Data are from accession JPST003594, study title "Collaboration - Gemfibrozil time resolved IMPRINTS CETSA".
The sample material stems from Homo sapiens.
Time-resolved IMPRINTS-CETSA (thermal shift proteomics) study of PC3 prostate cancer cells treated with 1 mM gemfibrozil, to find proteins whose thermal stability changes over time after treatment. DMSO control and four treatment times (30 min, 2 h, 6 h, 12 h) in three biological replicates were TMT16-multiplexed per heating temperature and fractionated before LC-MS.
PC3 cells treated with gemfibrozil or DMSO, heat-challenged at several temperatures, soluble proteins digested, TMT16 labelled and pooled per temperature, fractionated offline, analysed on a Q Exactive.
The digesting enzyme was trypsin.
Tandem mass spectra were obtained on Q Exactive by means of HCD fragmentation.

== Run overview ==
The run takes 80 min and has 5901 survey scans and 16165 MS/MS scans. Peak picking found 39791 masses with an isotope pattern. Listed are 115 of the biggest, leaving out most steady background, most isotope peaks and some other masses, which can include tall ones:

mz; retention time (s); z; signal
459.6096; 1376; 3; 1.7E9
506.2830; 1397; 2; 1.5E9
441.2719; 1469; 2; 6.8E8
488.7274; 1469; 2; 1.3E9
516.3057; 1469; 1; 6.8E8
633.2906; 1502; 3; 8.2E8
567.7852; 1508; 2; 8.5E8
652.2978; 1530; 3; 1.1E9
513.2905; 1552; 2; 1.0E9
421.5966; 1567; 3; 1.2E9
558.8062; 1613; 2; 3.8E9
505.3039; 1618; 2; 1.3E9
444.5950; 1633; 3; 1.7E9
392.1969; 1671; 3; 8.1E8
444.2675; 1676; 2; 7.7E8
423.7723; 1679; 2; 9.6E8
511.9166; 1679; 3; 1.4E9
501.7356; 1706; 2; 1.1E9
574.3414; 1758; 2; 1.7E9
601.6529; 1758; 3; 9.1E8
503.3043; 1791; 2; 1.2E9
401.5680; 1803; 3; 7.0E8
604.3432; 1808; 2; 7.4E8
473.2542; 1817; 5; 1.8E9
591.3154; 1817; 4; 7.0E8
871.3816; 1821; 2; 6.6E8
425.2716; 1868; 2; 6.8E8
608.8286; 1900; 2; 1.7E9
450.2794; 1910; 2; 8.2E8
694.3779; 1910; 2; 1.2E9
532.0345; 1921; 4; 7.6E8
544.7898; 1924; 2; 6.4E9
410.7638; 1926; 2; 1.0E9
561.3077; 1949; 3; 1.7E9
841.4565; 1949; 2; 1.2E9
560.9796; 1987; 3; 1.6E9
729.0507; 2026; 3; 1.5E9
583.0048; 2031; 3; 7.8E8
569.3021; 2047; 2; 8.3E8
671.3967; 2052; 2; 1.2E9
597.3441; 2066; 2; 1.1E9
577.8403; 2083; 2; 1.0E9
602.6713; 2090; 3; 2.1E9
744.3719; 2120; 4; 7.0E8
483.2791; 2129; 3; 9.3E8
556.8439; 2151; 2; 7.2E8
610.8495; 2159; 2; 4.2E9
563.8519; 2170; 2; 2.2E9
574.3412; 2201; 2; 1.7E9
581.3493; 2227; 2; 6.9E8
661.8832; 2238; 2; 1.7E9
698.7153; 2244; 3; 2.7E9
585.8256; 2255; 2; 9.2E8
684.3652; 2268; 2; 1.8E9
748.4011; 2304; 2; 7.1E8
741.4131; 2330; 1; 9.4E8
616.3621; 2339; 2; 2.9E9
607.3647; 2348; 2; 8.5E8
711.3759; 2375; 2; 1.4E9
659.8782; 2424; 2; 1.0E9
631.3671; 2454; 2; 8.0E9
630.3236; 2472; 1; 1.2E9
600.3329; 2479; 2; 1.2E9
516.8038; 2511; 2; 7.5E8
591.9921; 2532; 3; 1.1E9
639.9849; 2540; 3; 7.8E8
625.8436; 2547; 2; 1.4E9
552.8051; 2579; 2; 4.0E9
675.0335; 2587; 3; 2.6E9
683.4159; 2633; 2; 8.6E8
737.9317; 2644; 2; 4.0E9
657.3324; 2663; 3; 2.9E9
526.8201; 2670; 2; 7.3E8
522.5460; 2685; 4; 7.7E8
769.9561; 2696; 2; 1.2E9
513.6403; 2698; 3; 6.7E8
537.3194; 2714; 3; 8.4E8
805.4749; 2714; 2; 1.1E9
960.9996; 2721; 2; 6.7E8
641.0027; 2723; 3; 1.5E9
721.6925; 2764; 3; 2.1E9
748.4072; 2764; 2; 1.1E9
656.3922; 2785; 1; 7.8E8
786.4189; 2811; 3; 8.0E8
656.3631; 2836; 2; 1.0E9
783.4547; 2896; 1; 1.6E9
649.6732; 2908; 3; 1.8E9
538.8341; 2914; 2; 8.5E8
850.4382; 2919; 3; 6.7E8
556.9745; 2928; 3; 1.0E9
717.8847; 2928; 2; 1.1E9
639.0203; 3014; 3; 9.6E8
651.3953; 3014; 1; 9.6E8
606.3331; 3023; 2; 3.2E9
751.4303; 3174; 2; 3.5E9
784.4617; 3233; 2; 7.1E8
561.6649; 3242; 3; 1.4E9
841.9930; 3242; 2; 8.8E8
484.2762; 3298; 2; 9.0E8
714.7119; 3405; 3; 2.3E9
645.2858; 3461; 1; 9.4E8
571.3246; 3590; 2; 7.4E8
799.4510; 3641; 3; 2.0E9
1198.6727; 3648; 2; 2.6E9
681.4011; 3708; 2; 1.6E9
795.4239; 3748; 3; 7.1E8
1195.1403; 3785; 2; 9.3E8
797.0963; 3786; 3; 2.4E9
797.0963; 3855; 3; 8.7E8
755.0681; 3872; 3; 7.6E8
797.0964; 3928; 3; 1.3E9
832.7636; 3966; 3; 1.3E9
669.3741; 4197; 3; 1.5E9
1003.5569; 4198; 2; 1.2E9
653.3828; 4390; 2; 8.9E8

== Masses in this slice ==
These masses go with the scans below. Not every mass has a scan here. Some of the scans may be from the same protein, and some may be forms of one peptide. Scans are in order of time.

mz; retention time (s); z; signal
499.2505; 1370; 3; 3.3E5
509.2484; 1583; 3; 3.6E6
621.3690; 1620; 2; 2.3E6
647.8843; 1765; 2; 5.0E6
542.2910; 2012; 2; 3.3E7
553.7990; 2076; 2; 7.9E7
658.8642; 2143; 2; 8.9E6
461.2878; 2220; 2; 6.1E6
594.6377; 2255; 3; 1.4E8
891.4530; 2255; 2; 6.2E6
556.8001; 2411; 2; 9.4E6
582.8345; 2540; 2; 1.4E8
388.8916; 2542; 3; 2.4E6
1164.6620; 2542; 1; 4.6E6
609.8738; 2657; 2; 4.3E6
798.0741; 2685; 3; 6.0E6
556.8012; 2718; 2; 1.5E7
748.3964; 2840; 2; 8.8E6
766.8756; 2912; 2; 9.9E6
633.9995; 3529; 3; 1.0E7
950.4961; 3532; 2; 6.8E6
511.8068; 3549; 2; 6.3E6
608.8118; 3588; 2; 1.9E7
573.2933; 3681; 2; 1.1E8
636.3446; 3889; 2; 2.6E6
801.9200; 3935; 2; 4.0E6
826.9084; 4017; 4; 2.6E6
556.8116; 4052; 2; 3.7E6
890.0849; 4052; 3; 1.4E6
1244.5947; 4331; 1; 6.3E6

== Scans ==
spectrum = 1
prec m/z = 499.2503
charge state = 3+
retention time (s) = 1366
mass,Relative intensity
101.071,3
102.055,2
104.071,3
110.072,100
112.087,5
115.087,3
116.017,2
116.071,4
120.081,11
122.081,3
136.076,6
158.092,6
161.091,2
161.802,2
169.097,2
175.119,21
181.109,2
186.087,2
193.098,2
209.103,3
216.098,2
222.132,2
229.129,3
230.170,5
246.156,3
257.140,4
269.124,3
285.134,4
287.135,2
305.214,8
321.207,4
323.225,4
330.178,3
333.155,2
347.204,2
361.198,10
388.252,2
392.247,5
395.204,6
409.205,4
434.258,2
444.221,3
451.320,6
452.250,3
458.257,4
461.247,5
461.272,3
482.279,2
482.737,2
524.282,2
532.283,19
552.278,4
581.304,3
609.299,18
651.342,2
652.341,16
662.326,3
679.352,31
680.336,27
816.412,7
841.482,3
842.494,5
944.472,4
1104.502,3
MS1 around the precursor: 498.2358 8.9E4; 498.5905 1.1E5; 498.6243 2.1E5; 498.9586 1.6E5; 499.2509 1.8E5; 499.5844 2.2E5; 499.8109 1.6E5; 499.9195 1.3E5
Fragment annotation: y1 +R at 175.12, y2 +A at 246.16, y3 +T at 347.20, y4 +N at 461.25, y5 +A at 532.28, y6 +F at 679.35, y7 +H at 816.41, y9 +GA at 944.47, y10 +C(cam) at 1104.50, b1 +(tmtpro)-S at 392.25, b2 +C(cam) at 552.28, b3 +G at 609.30, b4 +A at 680.34, b5 2+ +H at 409.21, b6 2+ +F at 482.74, y1-NH3 at 158.09, y2-NH3 at 229.13, y3-NH3 at 330.18, b4-H2O at 662.33, a2 at 524.28, a3 at 581.30, a4 at 652.34, internal AH-CO at 181.11, internal AN at 186.09, internal AH at 209.10, internal NT at 216.10, internal HF-CO at 257.14, internal ANT-H2O at 269.12, internal HF at 285.13, internal ANT at 287.14, internal FAN at 333.16, H immonium at 110.07, R-NH3 immonium at 112.09, F immonium at 120.08, tag ion at 305.21
Leading candidate: (tmtpro)-SC(cam)GAHFANTAR, very strong, 99%
Protein: E3 ubiquitin-protein ligase rififylin (RFFL, Q8WZ73)

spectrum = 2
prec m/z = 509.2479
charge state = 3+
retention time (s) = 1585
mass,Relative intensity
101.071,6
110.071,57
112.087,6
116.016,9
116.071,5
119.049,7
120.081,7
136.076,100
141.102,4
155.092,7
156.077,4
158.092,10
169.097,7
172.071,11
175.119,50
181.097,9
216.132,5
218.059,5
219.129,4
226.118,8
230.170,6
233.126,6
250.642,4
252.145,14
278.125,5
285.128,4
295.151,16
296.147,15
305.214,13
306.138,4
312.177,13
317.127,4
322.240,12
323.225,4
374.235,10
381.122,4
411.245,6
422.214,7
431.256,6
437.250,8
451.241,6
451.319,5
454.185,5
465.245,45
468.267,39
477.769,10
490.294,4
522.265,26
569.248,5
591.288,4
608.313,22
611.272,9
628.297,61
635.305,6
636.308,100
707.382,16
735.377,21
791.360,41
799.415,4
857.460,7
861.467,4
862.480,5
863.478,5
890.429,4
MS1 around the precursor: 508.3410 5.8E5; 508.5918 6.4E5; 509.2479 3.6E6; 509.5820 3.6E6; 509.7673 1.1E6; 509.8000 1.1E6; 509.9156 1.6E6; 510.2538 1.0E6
Fragment annotation: y1 +R at 175.12, y2 +H at 312.18, y3 +V at 411.25, y4 +G at 468.27, y5 +C(cam) at 628.30, y6 +Y at 791.36, y7 +V at 890.43, b1 +(tmtpro)-C(cam) at 465.25, b2 +G at 522.27, b3 +N at 636.31, b4 +V at 735.38, y1-NH3 at 158.09, y2-NH3 at 295.15, y4-NH3 at 451.24, y5-NH3 at 611.27, y5-NH3 2+ at 306.14, a1 at 437.25, a3 at 608.31, a4 at 707.38, internal GN at 172.07, internal C(cam)G at 218.06, internal C(cam)GV at 317.13, internal YC(cam)G at 381.12, internal C(cam)GVH at 454.19, H immonium at 110.07, R-NH3 immonium at 112.09, Y immonium at 136.08, tag ion at 305.21
Leading candidate: (tmtpro)-C(cam)GNVYC(cam)GVHR, very strong, 99%
Protein: AN1-type zinc finger protein 6 (ZFAND6, Q6FIF0)

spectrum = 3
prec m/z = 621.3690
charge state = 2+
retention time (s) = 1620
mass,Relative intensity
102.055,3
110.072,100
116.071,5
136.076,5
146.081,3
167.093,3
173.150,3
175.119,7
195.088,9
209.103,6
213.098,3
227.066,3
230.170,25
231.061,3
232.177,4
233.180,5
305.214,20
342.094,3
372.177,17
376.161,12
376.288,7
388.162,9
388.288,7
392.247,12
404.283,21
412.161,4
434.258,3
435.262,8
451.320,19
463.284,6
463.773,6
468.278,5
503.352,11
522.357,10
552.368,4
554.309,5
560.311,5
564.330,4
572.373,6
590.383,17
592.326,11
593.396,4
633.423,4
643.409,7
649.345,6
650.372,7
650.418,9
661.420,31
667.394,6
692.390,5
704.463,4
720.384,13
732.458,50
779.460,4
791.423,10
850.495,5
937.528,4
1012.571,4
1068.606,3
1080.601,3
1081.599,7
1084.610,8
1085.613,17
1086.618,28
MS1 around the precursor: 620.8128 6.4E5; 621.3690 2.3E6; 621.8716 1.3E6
Fragment annotation: y1 +K(tmtpro) at 451.32, y2 +A at 522.36, y3 +A at 593.40, y4 +G at 650.42, y5 +E at 779.46, y6 +A at 850.50, b1 +(tmtpro)-S at 392.25, b2 +A at 463.28, b3 +E at 592.33, b4 +G at 649.35, b5 +A at 720.38, b6 +A at 791.42, a3 at 564.33, a5 at 692.39, E immonium at 102.06, tag ion at 305.21
Leading candidate: (tmtpro)-SAEGAAK(tmtpro), very strong, 99%
Protein: Non-histone chromosomal protein HMG-14 (HMGN1, P05114)

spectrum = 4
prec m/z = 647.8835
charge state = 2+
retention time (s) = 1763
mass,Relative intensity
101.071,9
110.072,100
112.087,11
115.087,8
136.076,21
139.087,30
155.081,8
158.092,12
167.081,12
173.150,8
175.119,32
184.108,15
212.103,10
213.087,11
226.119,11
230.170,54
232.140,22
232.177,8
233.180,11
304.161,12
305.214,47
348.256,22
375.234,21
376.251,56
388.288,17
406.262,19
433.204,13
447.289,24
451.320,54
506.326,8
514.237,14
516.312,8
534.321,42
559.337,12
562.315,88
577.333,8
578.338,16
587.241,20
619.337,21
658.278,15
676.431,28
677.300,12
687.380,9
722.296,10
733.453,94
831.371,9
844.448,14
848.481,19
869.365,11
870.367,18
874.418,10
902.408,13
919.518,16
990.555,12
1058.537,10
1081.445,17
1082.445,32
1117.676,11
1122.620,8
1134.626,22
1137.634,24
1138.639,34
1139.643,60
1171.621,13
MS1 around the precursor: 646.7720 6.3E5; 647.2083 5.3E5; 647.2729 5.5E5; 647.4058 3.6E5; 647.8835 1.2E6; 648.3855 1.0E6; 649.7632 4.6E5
Fragment annotation: y1 +K(tmtpro) at 451.32, y3 +PQ at 676.43, y4 +G at 733.45, y5 +D at 848.48, y6 +A at 919.52, b1 +(tmtpro)-A at 376.25, b2 +A at 447.29, b3 +D at 562.32, b4 +G at 619.34, b6 +PQ at 844.45, a1 at 348.26, a3 at 534.32, Q immonium at 101.07, tag ion at 305.21
Leading candidate: (tmtpro)-AADGPQK(tmtpro), strong, 95%
Protein: Ribosomal RNA small subunit methyltransferase NEP1 (EMG1, Q92979)

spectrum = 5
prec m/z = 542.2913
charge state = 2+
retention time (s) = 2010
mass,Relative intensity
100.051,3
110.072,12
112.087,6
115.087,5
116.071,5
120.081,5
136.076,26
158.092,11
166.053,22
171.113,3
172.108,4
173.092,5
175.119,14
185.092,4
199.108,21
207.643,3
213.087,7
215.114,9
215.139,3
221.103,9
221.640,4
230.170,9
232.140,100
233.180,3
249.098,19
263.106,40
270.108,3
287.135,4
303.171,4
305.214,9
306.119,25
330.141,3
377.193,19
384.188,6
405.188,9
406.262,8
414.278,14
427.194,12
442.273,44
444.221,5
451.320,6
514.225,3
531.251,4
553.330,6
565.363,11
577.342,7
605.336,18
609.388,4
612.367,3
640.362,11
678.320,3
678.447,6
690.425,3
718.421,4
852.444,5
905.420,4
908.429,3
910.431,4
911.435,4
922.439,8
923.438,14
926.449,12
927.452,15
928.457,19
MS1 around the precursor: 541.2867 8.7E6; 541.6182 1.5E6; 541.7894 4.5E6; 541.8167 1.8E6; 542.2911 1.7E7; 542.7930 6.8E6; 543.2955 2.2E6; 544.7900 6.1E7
Fragment annotation: y1 +R at 175.12, y2 +G at 232.14, y4 +PD at 444.22, y5 +S at 531.25, y6 +F at 678.32, b1 +(tmtpro)-T at 406.26, b2 +F at 553.33, b3 +S at 640.36, b5 +PD at 852.44, y1-NH3 at 158.09, y2-NH3 at 215.11, y3-NH3 at 330.14, y4-NH3 at 427.19, y5-NH3 at 514.23, a3 at 612.37, internal PDG at 270.11, R-NH3 immonium at 112.09, F immonium at 120.08, tag ion at 305.21
Leading candidate: (tmtpro)-TFSPDGR, very strong, 98%
Protein: Proteasome subunit alpha type-3 (PSMA3, P25788)

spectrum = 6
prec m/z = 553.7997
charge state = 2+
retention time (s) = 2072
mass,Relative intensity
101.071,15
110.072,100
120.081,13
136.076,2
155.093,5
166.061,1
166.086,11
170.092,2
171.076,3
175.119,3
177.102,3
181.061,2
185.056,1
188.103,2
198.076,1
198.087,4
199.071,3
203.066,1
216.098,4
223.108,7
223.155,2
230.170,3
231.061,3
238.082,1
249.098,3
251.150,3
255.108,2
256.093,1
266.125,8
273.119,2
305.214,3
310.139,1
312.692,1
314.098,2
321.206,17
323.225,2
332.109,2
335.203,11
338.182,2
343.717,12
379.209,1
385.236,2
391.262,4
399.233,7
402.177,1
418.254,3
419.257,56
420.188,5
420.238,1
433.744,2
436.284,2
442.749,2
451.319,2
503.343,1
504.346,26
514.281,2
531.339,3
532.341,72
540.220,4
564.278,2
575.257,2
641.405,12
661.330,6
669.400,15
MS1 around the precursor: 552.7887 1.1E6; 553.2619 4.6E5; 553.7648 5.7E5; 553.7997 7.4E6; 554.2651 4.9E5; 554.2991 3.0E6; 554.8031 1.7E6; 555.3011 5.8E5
Fragment annotation: y1 +F at 166.09, y2 +G at 223.11, y3 +S at 310.14, y5 +HQ at 575.26, b1 +(tmtpro)-N at 419.26, b2 +L at 532.34, b3 +H at 669.40, b4 2+ +Q at 399.23, b5 2+ +S at 442.75, y4-H2O at 420.19, b5-H2O 2+ at 433.74, a1 at 391.26, a2 at 504.35, a3 at 641.41, internal QS-CO at 188.10, internal QS-H2O at 198.09, internal QS at 216.10, internal LH-CO at 223.16, internal LH at 251.15, internal QSG-H2O at 255.11, internal HQ at 266.13, internal QSG at 273.12, internal LHQ at 379.21, Q immonium at 101.07, H immonium at 110.07, F immonium at 120.08, tag ion at 305.21
Leading candidate: (tmtpro)-NLHQSGF, strong, 95%
Protein: Dihydropyrimidinase-related protein 3 (DPYSL3, Q14195) (or a close relative)

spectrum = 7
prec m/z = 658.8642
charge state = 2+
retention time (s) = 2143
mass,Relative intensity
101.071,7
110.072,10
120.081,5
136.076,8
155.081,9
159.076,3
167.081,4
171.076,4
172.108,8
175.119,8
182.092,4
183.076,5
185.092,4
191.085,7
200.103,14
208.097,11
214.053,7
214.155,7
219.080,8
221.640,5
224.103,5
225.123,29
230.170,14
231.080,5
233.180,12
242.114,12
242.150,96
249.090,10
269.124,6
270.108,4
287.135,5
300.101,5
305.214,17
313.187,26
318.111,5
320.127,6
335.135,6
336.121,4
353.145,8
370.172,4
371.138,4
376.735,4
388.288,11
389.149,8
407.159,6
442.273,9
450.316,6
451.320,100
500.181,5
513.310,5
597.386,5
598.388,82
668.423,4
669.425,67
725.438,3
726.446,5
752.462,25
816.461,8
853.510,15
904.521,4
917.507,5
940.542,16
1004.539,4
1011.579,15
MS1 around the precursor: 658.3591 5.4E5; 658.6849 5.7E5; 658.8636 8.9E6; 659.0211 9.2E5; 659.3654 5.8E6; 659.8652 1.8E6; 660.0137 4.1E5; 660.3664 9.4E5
Fragment annotation: y1 +K(tmtpro) at 451.32, y2 +F at 598.39, y3 +A at 669.43, y4 +M(ox) at 816.46, y5 +T at 917.51, y6 +S at 1004.54, b2 +IQ at 242.15, b3 +A at 313.19, y4-CH4SO at 752.46, y5-CH4SO at 853.51, y6-CH4SO at 940.54, y7-CH4SO at 1011.58, b2-NH3 at 225.12, a2 at 214.16, internal AS at 159.08, internal QA-CO at 172.11, internal M(ox)A-CO at 191.09, internal QA at 200.10, internal M(ox)A at 219.08, internal TM(ox)-H2O at 231.08, internal TM(ox) at 249.09, internal QAS-H2O at 269.12, internal QAS at 287.14, internal STM(ox)-H2O at 318.11, internal TM(ox)A at 320.13, internal STM(ox) at 336.12, internal ASTM(ox) at 407.16, Q immonium at 101.07, F immonium at 120.08, tag ion at 305.21
Leading candidate: IQASTM(ox)AFK(tmtpro), very strong, 99%
Protein: Transgelin-2 (TAGLN2, P37802)

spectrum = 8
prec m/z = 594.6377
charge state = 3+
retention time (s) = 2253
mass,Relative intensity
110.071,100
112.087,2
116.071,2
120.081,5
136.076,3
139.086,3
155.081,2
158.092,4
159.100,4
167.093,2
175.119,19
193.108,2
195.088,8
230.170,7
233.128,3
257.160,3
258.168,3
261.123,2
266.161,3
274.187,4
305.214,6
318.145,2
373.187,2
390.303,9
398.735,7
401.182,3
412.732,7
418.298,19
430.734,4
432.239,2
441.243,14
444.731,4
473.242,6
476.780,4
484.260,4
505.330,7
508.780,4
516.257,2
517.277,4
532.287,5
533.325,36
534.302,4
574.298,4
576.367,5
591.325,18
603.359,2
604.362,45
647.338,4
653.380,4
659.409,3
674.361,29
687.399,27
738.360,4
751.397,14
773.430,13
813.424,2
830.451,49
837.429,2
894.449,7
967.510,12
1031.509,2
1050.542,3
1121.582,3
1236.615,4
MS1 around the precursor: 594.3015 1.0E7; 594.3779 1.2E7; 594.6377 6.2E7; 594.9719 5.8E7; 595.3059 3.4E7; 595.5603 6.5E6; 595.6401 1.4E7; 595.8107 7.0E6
Fragment annotation: y1 +R at 175.12, y2 +V at 274.19, y4 +PY at 534.30, y5 +G at 591.33, y6 +M(ox) at 738.36, y7 +V at 837.43, y8 +G at 894.45, y9 +H at 1031.51, y9 2+ at 516.26, b1 +(tmtpro)-I at 418.30, b2 +D at 533.33, b3 +A at 604.36, b4 +M(ox) at 751.40, b5 2+ +H at 444.73, b6 2+ +G at 473.24, y1-NH3 at 158.09, y2-NH3 at 257.16, y4-NH3 at 517.28, y5-NH3 at 574.30, y6-CH4SO at 674.36, y7-CH4SO at 773.43, y8-CH4SO at 830.45, y9-CH4SO at 967.51, y9-CH4SO 2+ at 484.26, b4-CH4SO at 687.40, a1 at 390.30, a2 at 505.33, a3 at 576.37, internal GP at 155.08, internal HG-CO at 167.09, internal HG at 195.09, internal PY-CO at 233.13, internal PY at 261.12, internal GPY at 318.15, internal VM(ox)GP at 401.18, H immonium at 110.07, R-NH3 immonium at 112.09, Y immonium at 136.08, tag ion at 305.21
Leading candidate: (tmtpro)-IDAM(ox)HGVM(ox)GPYVR, very strong, 99%
Protein: Phosphoglucomutase-like protein 5 (PGM5, Q15124)

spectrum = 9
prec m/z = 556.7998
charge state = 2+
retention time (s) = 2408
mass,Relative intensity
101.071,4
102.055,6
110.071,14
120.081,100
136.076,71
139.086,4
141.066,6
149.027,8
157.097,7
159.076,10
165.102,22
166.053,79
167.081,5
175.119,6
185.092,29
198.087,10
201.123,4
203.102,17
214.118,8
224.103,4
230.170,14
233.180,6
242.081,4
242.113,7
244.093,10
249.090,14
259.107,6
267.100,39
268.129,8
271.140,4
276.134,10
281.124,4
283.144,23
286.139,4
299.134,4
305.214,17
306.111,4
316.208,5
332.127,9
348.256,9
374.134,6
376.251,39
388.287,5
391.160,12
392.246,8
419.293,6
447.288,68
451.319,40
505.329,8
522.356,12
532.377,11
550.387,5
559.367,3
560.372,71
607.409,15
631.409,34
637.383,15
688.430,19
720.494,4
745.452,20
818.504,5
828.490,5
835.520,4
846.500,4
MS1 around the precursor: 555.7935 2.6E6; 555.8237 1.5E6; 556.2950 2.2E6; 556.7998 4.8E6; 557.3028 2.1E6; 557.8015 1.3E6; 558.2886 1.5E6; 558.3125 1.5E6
Fragment annotation: y1 +M(ox) at 166.05, y2 +T at 267.10, b1 +(tmtpro)-A at 376.25, b2 +A at 447.29, b3 +L at 560.37, b4 +A at 631.41, b5 +G at 688.43, b6 +G at 745.45, b7 +T at 846.50, y1-CH4SO at 102.06, y2-CH4SO at 203.10, y2-H2O at 249.09, b7-H2O at 828.49, a1 at 348.26, a2 at 419.29, a3 at 532.38, a7 at 818.50, internal GT-H2O at 141.07, internal GT at 159.08, tag ion at 305.21
Leading candidate: (tmtpro)-AALAGGTTM(ox), very strong, 99%
Protein: Dihydropyrimidinase-related protein 3 (DPYSL3, Q14195) (or a close relative)

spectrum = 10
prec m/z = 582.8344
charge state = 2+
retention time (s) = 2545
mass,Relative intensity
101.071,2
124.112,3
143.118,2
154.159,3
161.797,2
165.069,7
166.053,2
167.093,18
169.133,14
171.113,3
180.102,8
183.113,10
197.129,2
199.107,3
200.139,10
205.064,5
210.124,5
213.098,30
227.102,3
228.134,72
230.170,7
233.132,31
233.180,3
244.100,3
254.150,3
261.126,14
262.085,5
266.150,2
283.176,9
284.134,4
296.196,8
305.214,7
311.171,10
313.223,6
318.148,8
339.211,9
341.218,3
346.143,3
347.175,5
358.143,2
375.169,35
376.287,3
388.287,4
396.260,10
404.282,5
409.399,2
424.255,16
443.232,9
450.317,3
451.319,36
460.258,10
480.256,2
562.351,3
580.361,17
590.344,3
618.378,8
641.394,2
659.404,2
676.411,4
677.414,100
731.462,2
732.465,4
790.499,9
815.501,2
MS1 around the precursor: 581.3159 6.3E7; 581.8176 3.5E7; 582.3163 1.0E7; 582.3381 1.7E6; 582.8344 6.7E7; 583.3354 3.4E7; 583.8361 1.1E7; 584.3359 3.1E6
Fragment annotation: y1 +K(tmtpro) at 451.32, y2 +E at 580.36, y3 +P at 677.41, y4 +L at 790.50, b3 +GGI at 228.13, b4 +M(ox) at 375.17, y2-H2O at 562.35, y3-H2O at 659.40, b3-H2O at 210.12, b4-CH4SO at 311.17, b5-CH4SO at 424.26, a3 at 200.14, a4 at 347.18, internal GI-CO at 143.12, internal GI at 171.11, internal PE-CO at 199.11, internal PE at 227.10, internal IM(ox)-CO at 233.13, internal IM(ox) at 261.13, internal GIM(ox) at 318.15, tag ion at 305.21
Leading candidate: GGIM(ox)LPEK(tmtpro), very strong, 99%
Protein: 10 kDa heat shock protein, mitochondrial (HSPE1, P61604)

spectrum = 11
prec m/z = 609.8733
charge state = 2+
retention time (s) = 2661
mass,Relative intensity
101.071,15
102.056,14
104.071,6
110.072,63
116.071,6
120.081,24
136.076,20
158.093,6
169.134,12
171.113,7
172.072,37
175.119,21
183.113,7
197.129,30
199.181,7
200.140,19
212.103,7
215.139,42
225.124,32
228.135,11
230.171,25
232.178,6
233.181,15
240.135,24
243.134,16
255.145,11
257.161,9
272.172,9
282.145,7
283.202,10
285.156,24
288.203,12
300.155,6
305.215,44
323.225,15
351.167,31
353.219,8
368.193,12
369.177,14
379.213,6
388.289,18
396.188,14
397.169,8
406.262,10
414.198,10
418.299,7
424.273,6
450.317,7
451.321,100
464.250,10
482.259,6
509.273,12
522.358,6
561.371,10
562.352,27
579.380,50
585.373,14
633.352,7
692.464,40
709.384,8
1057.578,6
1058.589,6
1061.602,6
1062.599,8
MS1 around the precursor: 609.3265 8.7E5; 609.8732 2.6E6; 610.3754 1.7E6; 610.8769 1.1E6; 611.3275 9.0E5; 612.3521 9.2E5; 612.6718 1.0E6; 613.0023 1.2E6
Fragment annotation: y1 +K(tmtpro) at 451.32, y2 +Q at 579.38, y3 +I at 692.46, b2 +EL at 243.13, b3 +G at 300.16, b4 +N at 414.20, y2-H2O at 561.37, y2-NH3 at 562.35, b2-H2O at 225.12, b3-H2O at 282.15, b4-H2O at 396.19, b4-NH3 at 397.17, b5-H2O at 509.27, a1 at 102.06, a2 at 215.14, internal LGN at 285.16, Q immonium at 101.07, tag ion at 305.22
Leading candidate: ELGNIIQK(tmtpro), very strong, 99%
Protein: Methionine aminopeptidase 1 (METAP1, P53582)

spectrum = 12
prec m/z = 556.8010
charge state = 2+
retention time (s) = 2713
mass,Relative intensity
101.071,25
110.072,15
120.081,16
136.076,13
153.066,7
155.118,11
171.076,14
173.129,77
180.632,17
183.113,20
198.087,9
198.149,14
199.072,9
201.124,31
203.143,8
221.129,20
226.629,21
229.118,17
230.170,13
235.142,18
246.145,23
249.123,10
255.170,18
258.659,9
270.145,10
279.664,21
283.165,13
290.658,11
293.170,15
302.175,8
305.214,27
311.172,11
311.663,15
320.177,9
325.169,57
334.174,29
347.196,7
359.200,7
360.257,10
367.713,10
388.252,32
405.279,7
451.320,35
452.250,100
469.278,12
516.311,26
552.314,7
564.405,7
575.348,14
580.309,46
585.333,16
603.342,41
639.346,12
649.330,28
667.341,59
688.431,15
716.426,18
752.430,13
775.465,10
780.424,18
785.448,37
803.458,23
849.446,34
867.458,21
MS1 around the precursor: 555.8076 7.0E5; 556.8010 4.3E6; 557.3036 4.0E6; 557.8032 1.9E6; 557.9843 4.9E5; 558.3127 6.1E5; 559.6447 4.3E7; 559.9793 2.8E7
Fragment annotation: y2 +LN at 246.15, b1 +(tmtpro)-M(ox) at 452.25, b2 +Q at 580.31, b3 +S at 667.34, b4 +L at 780.42, b5 +S at 867.46, y2-NH3 at 229.12, b2-CH4SO at 516.31, b3-CH4SO at 603.34, b3-H2O at 649.33, b4-CH4SO at 716.43, b5-CH4SO at 803.46, b5-H2O at 849.45, a2 at 552.31, a3 at 639.35, a4 at 752.43, Q immonium at 101.07, tag ion at 305.21
Leading candidate: (tmtpro)-M(ox)QSLSLN, very strong, 98%
Protein: 28 kDa heat- and acid-stable phosphoprotein (PDAP1, Q13442)

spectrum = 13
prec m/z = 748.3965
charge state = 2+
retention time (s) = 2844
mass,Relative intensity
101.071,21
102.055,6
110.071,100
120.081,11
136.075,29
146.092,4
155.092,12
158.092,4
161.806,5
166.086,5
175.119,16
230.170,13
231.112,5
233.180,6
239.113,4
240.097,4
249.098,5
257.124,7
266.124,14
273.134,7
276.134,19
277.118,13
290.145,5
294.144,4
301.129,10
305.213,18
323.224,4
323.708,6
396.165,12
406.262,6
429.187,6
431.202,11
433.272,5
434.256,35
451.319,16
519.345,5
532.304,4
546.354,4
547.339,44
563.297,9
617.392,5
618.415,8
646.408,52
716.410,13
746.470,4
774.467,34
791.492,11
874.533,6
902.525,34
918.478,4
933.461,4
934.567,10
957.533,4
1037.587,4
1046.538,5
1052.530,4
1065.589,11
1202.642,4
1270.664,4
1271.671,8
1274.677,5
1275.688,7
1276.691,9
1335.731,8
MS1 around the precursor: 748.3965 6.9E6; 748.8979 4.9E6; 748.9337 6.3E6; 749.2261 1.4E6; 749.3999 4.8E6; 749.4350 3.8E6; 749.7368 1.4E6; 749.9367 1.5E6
Fragment annotation: y1 +F at 166.09, y2 +Q at 294.14, y3 +H at 431.20, b1 +(tmtpro)-E at 434.26, b2 +L at 547.34, b3 +V at 646.41, b4 +Q at 774.47, b5 +Q at 902.53, b6 +Y at 1065.59, b7 +H at 1202.64, y2-H2O at 276.13, y2-NH3 at 277.12, a1 at 406.26, a2 at 519.35, a3 at 618.42, a4 at 746.47, a5 at 874.53, a6 at 1037.59, internal QQ at 257.12, internal HQ at 266.12, internal YH-CO at 273.13, internal YH at 301.13, internal QYH at 429.19, Q immonium at 101.07, E immonium at 102.06, H immonium at 110.07, F immonium at 120.08, Y immonium at 136.08, tag ion at 305.21
Leading candidate: (tmtpro)-ELVQQYHQF, very strong, 99%
Protein: BRISC and BRCA1-A complex member 2 (BABAM2, Q9NXR7)

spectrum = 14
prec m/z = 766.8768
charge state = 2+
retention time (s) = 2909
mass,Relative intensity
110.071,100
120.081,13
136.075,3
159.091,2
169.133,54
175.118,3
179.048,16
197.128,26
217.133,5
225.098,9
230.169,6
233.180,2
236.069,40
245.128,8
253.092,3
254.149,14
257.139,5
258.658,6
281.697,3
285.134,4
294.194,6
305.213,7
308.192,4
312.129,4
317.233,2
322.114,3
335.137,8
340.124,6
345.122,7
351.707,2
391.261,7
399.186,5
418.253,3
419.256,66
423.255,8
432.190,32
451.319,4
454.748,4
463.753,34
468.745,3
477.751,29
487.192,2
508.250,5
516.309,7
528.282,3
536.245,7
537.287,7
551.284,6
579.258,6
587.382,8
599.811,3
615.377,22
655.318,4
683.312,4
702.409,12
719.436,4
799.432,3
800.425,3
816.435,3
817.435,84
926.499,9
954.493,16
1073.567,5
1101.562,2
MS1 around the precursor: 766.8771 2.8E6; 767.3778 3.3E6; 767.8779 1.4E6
Fragment annotation: y1 +C(cam) at 179.05, y2 +G at 236.07, y3 +V at 335.14, y4 +P at 432.19, y5 +F at 579.26, b1 +(tmtpro)-N at 419.26, b2 +P at 516.31, b3 +V at 615.38, b4 +S at 702.41, b5 +D at 817.44, b6 +H at 954.49, b6 2+ at 477.75, b7 +F at 1101.56, b7 2+ at 551.28, b8 2+ +P at 599.81, b5-H2O at 799.43, b6-H2O 2+ at 468.75, a1 at 391.26, a3 at 587.38, a6 at 926.50, a7 at 1073.57, internal PV-CO at 169.13, internal PV at 197.13, internal FP-CO at 217.13, internal DH-CO at 225.10, internal FP at 245.13, internal DH at 253.09, internal PVG at 254.15, internal HF-CO at 257.14, internal HF at 285.13, internal SDH-H2O at 322.11, internal SDH at 340.12, internal PVSD at 399.19, internal SDHF at 487.19, internal PVSDH at 536.25, internal PVSDHF at 683.31, H immonium at 110.07, F immonium at 120.08, tag ion at 305.21
Leading candidate: (tmtpro)-NPVSDHFPVGC(cam), very strong, 99%
Protein: Ribosomal RNA small subunit methyltransferase NEP1 (EMG1, Q92979)

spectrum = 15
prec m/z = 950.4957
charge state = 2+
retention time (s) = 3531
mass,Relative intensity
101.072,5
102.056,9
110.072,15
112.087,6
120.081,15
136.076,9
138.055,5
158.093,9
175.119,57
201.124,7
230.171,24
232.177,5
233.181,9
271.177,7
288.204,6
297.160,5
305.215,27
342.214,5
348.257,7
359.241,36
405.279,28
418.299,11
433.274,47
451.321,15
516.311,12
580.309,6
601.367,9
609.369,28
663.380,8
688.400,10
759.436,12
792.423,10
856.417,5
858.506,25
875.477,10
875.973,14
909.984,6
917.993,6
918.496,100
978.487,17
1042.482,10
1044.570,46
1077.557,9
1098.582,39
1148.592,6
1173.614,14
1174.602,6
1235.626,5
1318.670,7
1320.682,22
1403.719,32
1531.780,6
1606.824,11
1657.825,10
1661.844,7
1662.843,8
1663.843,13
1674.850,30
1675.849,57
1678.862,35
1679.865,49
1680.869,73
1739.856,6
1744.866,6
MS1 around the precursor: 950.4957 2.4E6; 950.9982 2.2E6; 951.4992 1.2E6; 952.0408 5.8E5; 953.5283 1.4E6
Fragment annotation: y1 +R at 175.12, y2 +L at 288.20, y3 +A at 359.24, y5 +LE at 601.37, y6 +S at 688.40, y7 +A at 759.44, y8 +V at 858.51, y10 +GE at 1044.57, y11 +E at 1173.61, y12 +F at 1320.68, b1 +(tmtpro)-Q at 433.27, b2 +M(ox) at 580.31, b4 +FE at 856.42, b6 +GE at 1042.48, y1-NH3 at 158.09, y2-NH3 at 271.18, y3-NH3 at 342.21, y13-CH4SO at 1403.72, b2-CH4SO at 516.31, b3-CH4SO at 663.38, b4-CH4SO at 792.42, b6-CH4SO at 978.49, b7-CH4SO at 1077.56, b8-CH4SO at 1148.59, b9-CH4SO at 1235.63, a1 at 405.28, parent-CH4SO 2+ at 918.50, Q immonium at 101.07, E immonium at 102.06, R-NH3 immonium at 112.09, F immonium at 120.08, tag ion at 305.22
Leading candidate: (tmtpro)-QM(ox)FEGEVASLEALR, very strong, 99%
Protein: Fructosamine-3-kinase (FN3K, Q9H479)

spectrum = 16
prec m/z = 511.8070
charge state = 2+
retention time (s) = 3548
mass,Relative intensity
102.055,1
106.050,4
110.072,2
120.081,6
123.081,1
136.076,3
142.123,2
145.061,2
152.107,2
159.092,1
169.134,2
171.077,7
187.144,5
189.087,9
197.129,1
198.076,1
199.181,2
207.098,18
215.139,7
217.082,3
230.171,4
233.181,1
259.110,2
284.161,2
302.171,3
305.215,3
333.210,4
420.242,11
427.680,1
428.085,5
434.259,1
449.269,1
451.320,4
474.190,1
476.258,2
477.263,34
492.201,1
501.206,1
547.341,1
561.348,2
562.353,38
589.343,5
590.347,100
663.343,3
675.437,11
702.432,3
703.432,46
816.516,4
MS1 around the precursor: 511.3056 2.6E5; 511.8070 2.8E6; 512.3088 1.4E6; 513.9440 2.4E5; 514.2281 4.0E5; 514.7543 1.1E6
Fragment annotation: y1 +S at 106.05, y2 +T at 207.10, b1 +(tmtpro)-D at 420.24, b2 +G at 477.26, b3 +L at 590.35, b4 +I at 703.43, b5 +L at 816.52, y2-H2O at 189.09, y3-H2O at 302.17, a2 at 449.27, a3 at 562.35, a4 at 675.44, internal LT-CO at 187.14, internal LT-H2O at 197.13, internal LT at 215.14, tag ion at 305.22
Leading candidate: (tmtpro)-DGLILTS, very strong, 99%
Protein: Parkinson disease protein 7 (PARK7, Q99497)

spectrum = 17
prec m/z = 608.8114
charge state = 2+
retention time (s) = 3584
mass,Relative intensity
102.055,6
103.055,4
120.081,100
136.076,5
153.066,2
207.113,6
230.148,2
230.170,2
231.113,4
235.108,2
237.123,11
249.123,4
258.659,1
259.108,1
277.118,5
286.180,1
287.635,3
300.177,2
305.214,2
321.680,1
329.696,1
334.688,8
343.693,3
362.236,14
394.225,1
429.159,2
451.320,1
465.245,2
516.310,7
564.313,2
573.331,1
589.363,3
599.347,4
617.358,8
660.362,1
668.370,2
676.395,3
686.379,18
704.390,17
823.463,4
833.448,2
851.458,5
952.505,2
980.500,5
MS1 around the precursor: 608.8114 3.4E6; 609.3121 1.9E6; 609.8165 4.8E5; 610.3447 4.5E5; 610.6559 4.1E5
Fragment annotation: y2 +FA at 237.12, b1 +(tmtpro)-G at 362.24, b3 +PG at 516.31, b4 +T at 617.36, b5 +S at 704.39, b6 +F at 851.46, b7 +E at 980.50, b4-H2O at 599.35, b5-H2O at 686.38, b6-H2O at 833.45, a4 at 589.36, a5 at 676.40, a6 at 823.46, a7 at 952.51, internal SF-CO at 207.11, internal SF at 235.11, internal FE-CO at 249.12, internal FE-H2O at 259.11, internal FE at 277.12, E immonium at 102.06, F immonium at 120.08, tag ion at 305.21
Leading candidate: (tmtpro)-GPGTSFEFA, very strong, 99%
Protein: Parkinson disease protein 7 (PARK7, Q99497)

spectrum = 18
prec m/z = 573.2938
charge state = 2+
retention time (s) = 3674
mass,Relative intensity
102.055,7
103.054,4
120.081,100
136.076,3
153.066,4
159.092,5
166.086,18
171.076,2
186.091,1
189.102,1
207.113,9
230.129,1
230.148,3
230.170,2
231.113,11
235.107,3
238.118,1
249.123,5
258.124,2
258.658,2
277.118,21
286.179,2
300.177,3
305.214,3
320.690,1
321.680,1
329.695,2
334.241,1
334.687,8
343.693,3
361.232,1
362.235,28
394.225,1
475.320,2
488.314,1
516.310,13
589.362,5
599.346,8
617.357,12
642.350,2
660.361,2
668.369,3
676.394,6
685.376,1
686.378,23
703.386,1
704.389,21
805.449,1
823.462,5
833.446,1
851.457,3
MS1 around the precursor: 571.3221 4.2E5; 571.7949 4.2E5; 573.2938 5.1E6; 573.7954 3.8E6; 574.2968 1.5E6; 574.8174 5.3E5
Compared with scan 17, this peptide measures about 71.04 Da lighter. The peaks in common include that scan's b1, b3, b4, b5 and b6. Shifted by that mass: that scan's y2 to 166.09 (y1 here).
Fragment annotation: y1 +F at 166.09, b1 +(tmtpro)-G at 362.24, b3 +PG at 516.31, b4 +T at 617.36, b5 +S at 704.39, b6 +F at 851.46, y2-H2O at 277.12, b4-H2O at 599.35, b5-H2O at 686.38, b6-H2O at 833.45, a1 at 334.24, a3 at 488.31, a4 at 589.36, a5 at 676.39, a6 at 823.46, internal SF-CO at 207.11, internal SF at 235.11, E immonium at 102.06, F immonium at 120.08, tag ion at 305.21
Leading candidate: (tmtpro)-GPGTSFEF, very strong, 99%
Protein: Parkinson disease protein 7 (PARK7, Q99497)

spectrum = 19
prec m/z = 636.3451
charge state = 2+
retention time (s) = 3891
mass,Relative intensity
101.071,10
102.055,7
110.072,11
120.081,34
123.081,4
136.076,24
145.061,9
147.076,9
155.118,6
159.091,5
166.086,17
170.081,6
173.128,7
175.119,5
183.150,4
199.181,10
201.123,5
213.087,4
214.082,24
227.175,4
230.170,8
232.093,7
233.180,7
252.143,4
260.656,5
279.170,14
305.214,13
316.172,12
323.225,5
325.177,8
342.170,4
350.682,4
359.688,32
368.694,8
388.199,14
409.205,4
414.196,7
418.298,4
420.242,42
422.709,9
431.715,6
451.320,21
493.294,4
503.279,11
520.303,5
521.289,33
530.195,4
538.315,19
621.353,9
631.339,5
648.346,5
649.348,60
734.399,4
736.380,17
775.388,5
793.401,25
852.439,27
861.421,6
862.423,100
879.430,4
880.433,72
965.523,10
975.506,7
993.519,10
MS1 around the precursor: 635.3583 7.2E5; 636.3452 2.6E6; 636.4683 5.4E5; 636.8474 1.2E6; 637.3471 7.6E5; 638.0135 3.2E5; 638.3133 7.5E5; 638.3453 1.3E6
Fragment annotation: y1 +F at 166.09, y2 +L at 279.17, y8 at 852.44, b1 +(tmtpro)-D at 420.24, b2 +T at 521.29, b3 +Q at 649.35, b4 +S at 736.38, b5 +G at 793.40, b6 +S at 880.43, b7 +L at 993.52, b2-H2O at 503.28, b3-H2O at 631.34, b5-H2O at 775.39, b6-H2O at 862.42, b7-H2O at 975.51, a2 at 493.29, a3 at 621.35, a7 at 965.52, internal SG at 145.06, internal SL-CO at 173.13, internal LL-CO at 199.18, internal SL at 201.12, internal SGS-H2O at 214.08, internal LL at 227.18, internal SGS at 232.09, Q immonium at 101.07, F immonium at 120.08, tag ion at 305.21
Leading candidate: (tmtpro)-DTQSGSLLF, very strong, 99%
Protein: Serpin H1 (SERPINH1, P50454)

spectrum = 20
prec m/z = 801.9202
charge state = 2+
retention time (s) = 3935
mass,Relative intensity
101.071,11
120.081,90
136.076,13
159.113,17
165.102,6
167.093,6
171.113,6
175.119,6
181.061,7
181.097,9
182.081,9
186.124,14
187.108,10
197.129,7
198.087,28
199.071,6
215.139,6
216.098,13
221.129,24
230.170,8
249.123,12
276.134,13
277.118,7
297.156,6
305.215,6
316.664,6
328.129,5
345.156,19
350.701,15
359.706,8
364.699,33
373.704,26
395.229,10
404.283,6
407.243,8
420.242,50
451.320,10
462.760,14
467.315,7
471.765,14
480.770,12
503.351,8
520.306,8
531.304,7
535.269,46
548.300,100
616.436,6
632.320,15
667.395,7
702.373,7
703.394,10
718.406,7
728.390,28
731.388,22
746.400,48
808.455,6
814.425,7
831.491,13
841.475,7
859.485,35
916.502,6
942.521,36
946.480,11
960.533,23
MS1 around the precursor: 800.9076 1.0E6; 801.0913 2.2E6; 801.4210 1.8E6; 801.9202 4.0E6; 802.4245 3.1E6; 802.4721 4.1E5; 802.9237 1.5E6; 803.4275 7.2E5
Fragment annotation: y1 +Y at 182.08, b1 +(tmtpro)-D at 420.24, b2 +Q at 548.30, b4 +PT at 746.40, b5 +L at 859.49, b6 +T at 960.53, b4-H2O at 728.39, b5-H2O at 841.48, b6-H2O at 942.52, a2 at 520.31, a4 at 718.41, a5 at 831.49, internal SV-CO at 159.11, internal SV at 187.11, internal TL-H2O at 197.13, internal QS-H2O at 198.09, internal TL at 215.14, internal QS at 216.10, internal TF-CO at 221.13, internal TF at 249.12, internal FQ at 276.13, Q immonium at 101.07, F immonium at 120.08, Y immonium at 136.08, tag ion at 305.22
Leading candidate: (tmtpro)-DQPTLTFQSVY, very strong, 99%
Protein: BRISC and BRCA1-A complex member 2 (BABAM2, Q9NXR7)

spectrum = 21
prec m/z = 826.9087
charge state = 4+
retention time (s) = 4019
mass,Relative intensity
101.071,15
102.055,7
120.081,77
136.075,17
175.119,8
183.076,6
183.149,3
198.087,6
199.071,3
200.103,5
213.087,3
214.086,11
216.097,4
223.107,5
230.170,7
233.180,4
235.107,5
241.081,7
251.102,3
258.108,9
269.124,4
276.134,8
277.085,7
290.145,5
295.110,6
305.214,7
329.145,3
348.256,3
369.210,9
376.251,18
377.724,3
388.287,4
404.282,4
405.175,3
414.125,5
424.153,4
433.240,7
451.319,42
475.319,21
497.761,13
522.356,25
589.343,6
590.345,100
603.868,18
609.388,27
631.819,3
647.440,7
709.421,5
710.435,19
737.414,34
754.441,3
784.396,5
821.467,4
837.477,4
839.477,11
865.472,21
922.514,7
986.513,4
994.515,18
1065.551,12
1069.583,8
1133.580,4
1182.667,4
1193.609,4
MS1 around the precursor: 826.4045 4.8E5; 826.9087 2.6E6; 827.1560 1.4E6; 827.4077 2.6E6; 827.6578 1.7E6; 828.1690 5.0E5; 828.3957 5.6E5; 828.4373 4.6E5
Fragment annotation: y1 +K(tmtpro) at 451.32, y2 +A at 522.36, y3 +S at 609.39, y4 +T at 710.44, y5 +E at 839.48, y6 +M(ox) at 986.51, y7 +F at 1133.58, b1 +(tmtpro)-A at 376.25, b2 +V at 475.32, b3 +D at 590.35, b4 +F at 737.41, b5 +Q at 865.47, b6 +E at 994.52, b7 +A at 1065.55, b8 +Q at 1193.61, y5-H2O at 821.47, y6-CH4SO at 922.51, y7-CH4SO at 1069.58, y8-CH4SO at 1182.67, a1 at 348.26, a4 at 709.42, a5 at 837.48, internal QS-H2O at 198.09, internal AQ at 200.10, internal QS at 216.10, internal SY-CO at 223.11, internal YA at 235.11, internal SY at 251.10, internal QE at 258.11, internal FQ at 276.13, internal M(ox)E at 277.09, internal FM(ox) at 295.11, internal QEA at 329.15, internal FQE at 405.18, internal FM(ox)E at 424.15, Q immonium at 101.07, E immonium at 102.06, F immonium at 120.08, Y immonium at 136.08, tag ion at 305.21
Leading candidate: (tmtpro)-AVDFQEAQSYADDNSLLFM(ox)ETSAK(tmtpro), very strong, 99%
Protein: Ras-related protein Rab-5A (RAB5A, P20339)

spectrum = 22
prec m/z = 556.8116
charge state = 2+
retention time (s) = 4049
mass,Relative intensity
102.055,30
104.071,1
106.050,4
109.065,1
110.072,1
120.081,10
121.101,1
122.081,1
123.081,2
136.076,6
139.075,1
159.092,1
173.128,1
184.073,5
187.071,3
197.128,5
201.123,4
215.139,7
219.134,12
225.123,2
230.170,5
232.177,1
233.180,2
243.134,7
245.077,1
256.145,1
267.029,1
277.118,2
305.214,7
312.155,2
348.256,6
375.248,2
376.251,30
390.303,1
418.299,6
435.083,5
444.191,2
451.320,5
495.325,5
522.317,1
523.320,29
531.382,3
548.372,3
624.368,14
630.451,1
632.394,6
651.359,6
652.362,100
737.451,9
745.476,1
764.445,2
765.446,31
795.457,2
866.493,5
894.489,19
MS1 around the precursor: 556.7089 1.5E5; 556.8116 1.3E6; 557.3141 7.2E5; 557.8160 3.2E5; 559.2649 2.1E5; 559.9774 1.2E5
Fragment annotation: y1 +S at 106.05, y2 +L at 219.13, b1 +(tmtpro)-A at 376.25, b2 +F at 523.32, b3 +E at 652.36, b4 +L at 765.45, b5 +E at 894.49, y2-H2O at 201.12, a1 at 348.26, a2 at 495.33, a3 at 624.37, a4 at 737.45, a5 at 866.49, internal EL-CO at 215.14, internal EL-H2O at 225.12, internal EL at 243.13, internal FE at 277.12, E immonium at 102.06, F immonium at 120.08, tag ion at 305.21
Leading candidate: (tmtpro)-AFELELS, very strong, 98%
Protein: Proteasome subunit alpha type-3 (PSMA3, P25788)

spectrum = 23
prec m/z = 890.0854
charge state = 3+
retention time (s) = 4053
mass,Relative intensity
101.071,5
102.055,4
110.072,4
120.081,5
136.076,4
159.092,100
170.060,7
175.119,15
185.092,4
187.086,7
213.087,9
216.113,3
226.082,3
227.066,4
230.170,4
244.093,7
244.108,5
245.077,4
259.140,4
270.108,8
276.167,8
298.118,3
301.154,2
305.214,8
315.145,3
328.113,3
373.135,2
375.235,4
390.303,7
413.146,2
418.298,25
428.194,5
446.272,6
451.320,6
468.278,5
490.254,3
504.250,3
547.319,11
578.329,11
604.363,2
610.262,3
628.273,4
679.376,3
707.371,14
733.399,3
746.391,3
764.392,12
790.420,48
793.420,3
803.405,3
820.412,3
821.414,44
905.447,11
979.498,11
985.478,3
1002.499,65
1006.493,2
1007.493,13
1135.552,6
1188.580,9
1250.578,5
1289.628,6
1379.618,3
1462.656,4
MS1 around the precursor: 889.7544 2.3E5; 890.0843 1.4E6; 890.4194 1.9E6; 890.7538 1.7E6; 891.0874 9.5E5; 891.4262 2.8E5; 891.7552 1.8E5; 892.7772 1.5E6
Fragment annotation: y1 +R at 175.12, y2 +T at 276.17, y3 +V at 375.24, y4 +A at 446.27, y5 +T at 547.32, y6 +W at 733.40, y7 +G at 790.42, y8 +D at 905.45, y9 +P at 1002.50, y10 +W at 1188.58, y11 +T at 1289.63, b1 +(tmtpro)-I at 418.30, b2 +C(cam) at 578.33, b3 +E at 707.37, b4 +G at 764.39, b5 +G at 821.41, b6 +W at 1007.49, b7 +Q at 1135.55, b8 +D at 1250.58, b9 +E at 1379.62, y2-NH3 at 259.14, y9-NH3 at 985.48, b5-H2O at 803.41, b10-H2O at 1462.66, a1 at 390.30, a3 at 679.38, a5 at 793.42, a6 at 979.50, internal PD-CO at 185.09, internal PD at 213.09, internal GW-CO at 216.11, internal DE-H2O at 227.07, internal QD at 244.09, internal GW at 244.11, internal DE at 245.08, internal PDG at 270.11, internal WQ at 315.15, internal QDE at 373.14, internal PDGWTA at 628.27, Q immonium at 101.07, E immonium at 102.06, W immonium at 159.09, tag ion at 305.21
Leading candidate: (tmtpro)-IC(cam)EGGWQDETWPDGWTAVTR, very strong, 99%
Protein: Methionine aminopeptidase 1 (METAP1, P53582)

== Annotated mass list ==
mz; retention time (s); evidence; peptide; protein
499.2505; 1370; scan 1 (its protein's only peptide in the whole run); (tmtpro)-SC(cam)GAHFANTAR; RFFL (rests on one peptide)
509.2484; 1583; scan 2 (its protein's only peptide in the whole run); (tmtpro)-C(cam)GNVYC(cam)GVHR; ZFAND6 (rests on one peptide)
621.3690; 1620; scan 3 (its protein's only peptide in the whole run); (tmtpro)-SAEGAAK(tmtpro); HMGN1 (rests on one peptide)
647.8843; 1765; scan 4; (tmtpro)-AADGPQK(tmtpro); EMG1
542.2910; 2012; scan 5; (tmtpro)-TFSPDGR; PSMA3
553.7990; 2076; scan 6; (tmtpro)-NLHQSGF; DPYSL3 (or a close relative)
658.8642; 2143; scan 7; IQASTM(ox)AFK(tmtpro); TAGLN2
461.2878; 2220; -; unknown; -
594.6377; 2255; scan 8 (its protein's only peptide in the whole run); (tmtpro)-IDAM(ox)HGVM(ox)GPYVR; PGM5 (rests on one peptide)
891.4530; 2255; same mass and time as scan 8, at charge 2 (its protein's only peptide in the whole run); (tmtpro)-IDAM(ox)HGVM(ox)GPYVR; PGM5 (rests on one peptide)
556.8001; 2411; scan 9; (tmtpro)-AALAGGTTM(ox); DPYSL3 (or a close relative)
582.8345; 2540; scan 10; GGIM(ox)LPEK(tmtpro); HSPE1
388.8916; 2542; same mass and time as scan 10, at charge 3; GGIM(ox)LPEK(tmtpro); HSPE1
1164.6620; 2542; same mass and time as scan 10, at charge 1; GGIM(ox)LPEK(tmtpro); HSPE1
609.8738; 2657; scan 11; ELGNIIQK(tmtpro); METAP1
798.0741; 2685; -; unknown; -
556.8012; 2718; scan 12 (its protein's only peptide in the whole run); (tmtpro)-M(ox)QSLSLN; PDAP1 (rests on one peptide)
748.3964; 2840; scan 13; (tmtpro)-ELVQQYHQF; BABAM2
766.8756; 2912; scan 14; (tmtpro)-NPVSDHFPVGC(cam); EMG1
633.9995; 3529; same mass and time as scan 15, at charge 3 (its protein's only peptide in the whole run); (tmtpro)-QM(ox)FEGEVASLEALR; FN3K (rests on one peptide)
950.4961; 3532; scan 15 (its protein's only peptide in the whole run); (tmtpro)-QM(ox)FEGEVASLEALR; FN3K (rests on one peptide)
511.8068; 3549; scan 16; (tmtpro)-DGLILTS; PARK7
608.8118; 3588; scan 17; (tmtpro)-GPGTSFEFA; PARK7
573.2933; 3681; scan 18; (tmtpro)-GPGTSFEF; PARK7
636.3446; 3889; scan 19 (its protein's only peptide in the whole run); (tmtpro)-DTQSGSLLF; SERPINH1 (rests on one peptide)
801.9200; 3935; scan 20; (tmtpro)-DQPTLTFQSVY; BABAM2
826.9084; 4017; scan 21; (tmtpro)-AVDFQEAQSYADDNSLLFM(ox)ETSAK(tmtpro); RAB5A
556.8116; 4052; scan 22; (tmtpro)-AFELELS; PSMA3
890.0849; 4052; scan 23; (tmtpro)-IC(cam)EGGWQDETWPDGWTAVTR; METAP1
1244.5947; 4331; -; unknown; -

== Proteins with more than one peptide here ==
- Scans 4 and 14: 2 peptides of Ribosomal RNA small subunit methyltransferase NEP1 (EMG1, Q92979). These scans cover residues 148-154 and 161-171 of its 244 residues.
- Scans 5 and 22: 2 peptides of Proteasome subunit alpha type-3 (PSMA3, P25788). These scans cover residues 14-20 and 209-215 of its 255 residues.
- Scans 6 and 9: 2 peptides of Dihydropyrimidinase-related protein 3 (DPYSL3, Q14195). These scans cover residues 95-103 and 532-538 of its 570 residues. Each could also come from a close relative.
- Scans 11 and 23: 2 peptides of Methionine aminopeptidase 1 (METAP1, P53582). These scans cover residues 271-278 and 330-349 of its 386 residues.
- Scans 13 and 20: 2 peptides of BRISC and BRCA1-A complex member 2 (BABAM2, Q9NXR7). These scans cover residues 119-127 and 321-331 of its 383 residues.
- Scans 16, 17 and 18: 3 peptides of Parkinson disease protein 7 (PARK7, Q99497). These scans cover residues 149-155 and 157-165 of its 189 residues.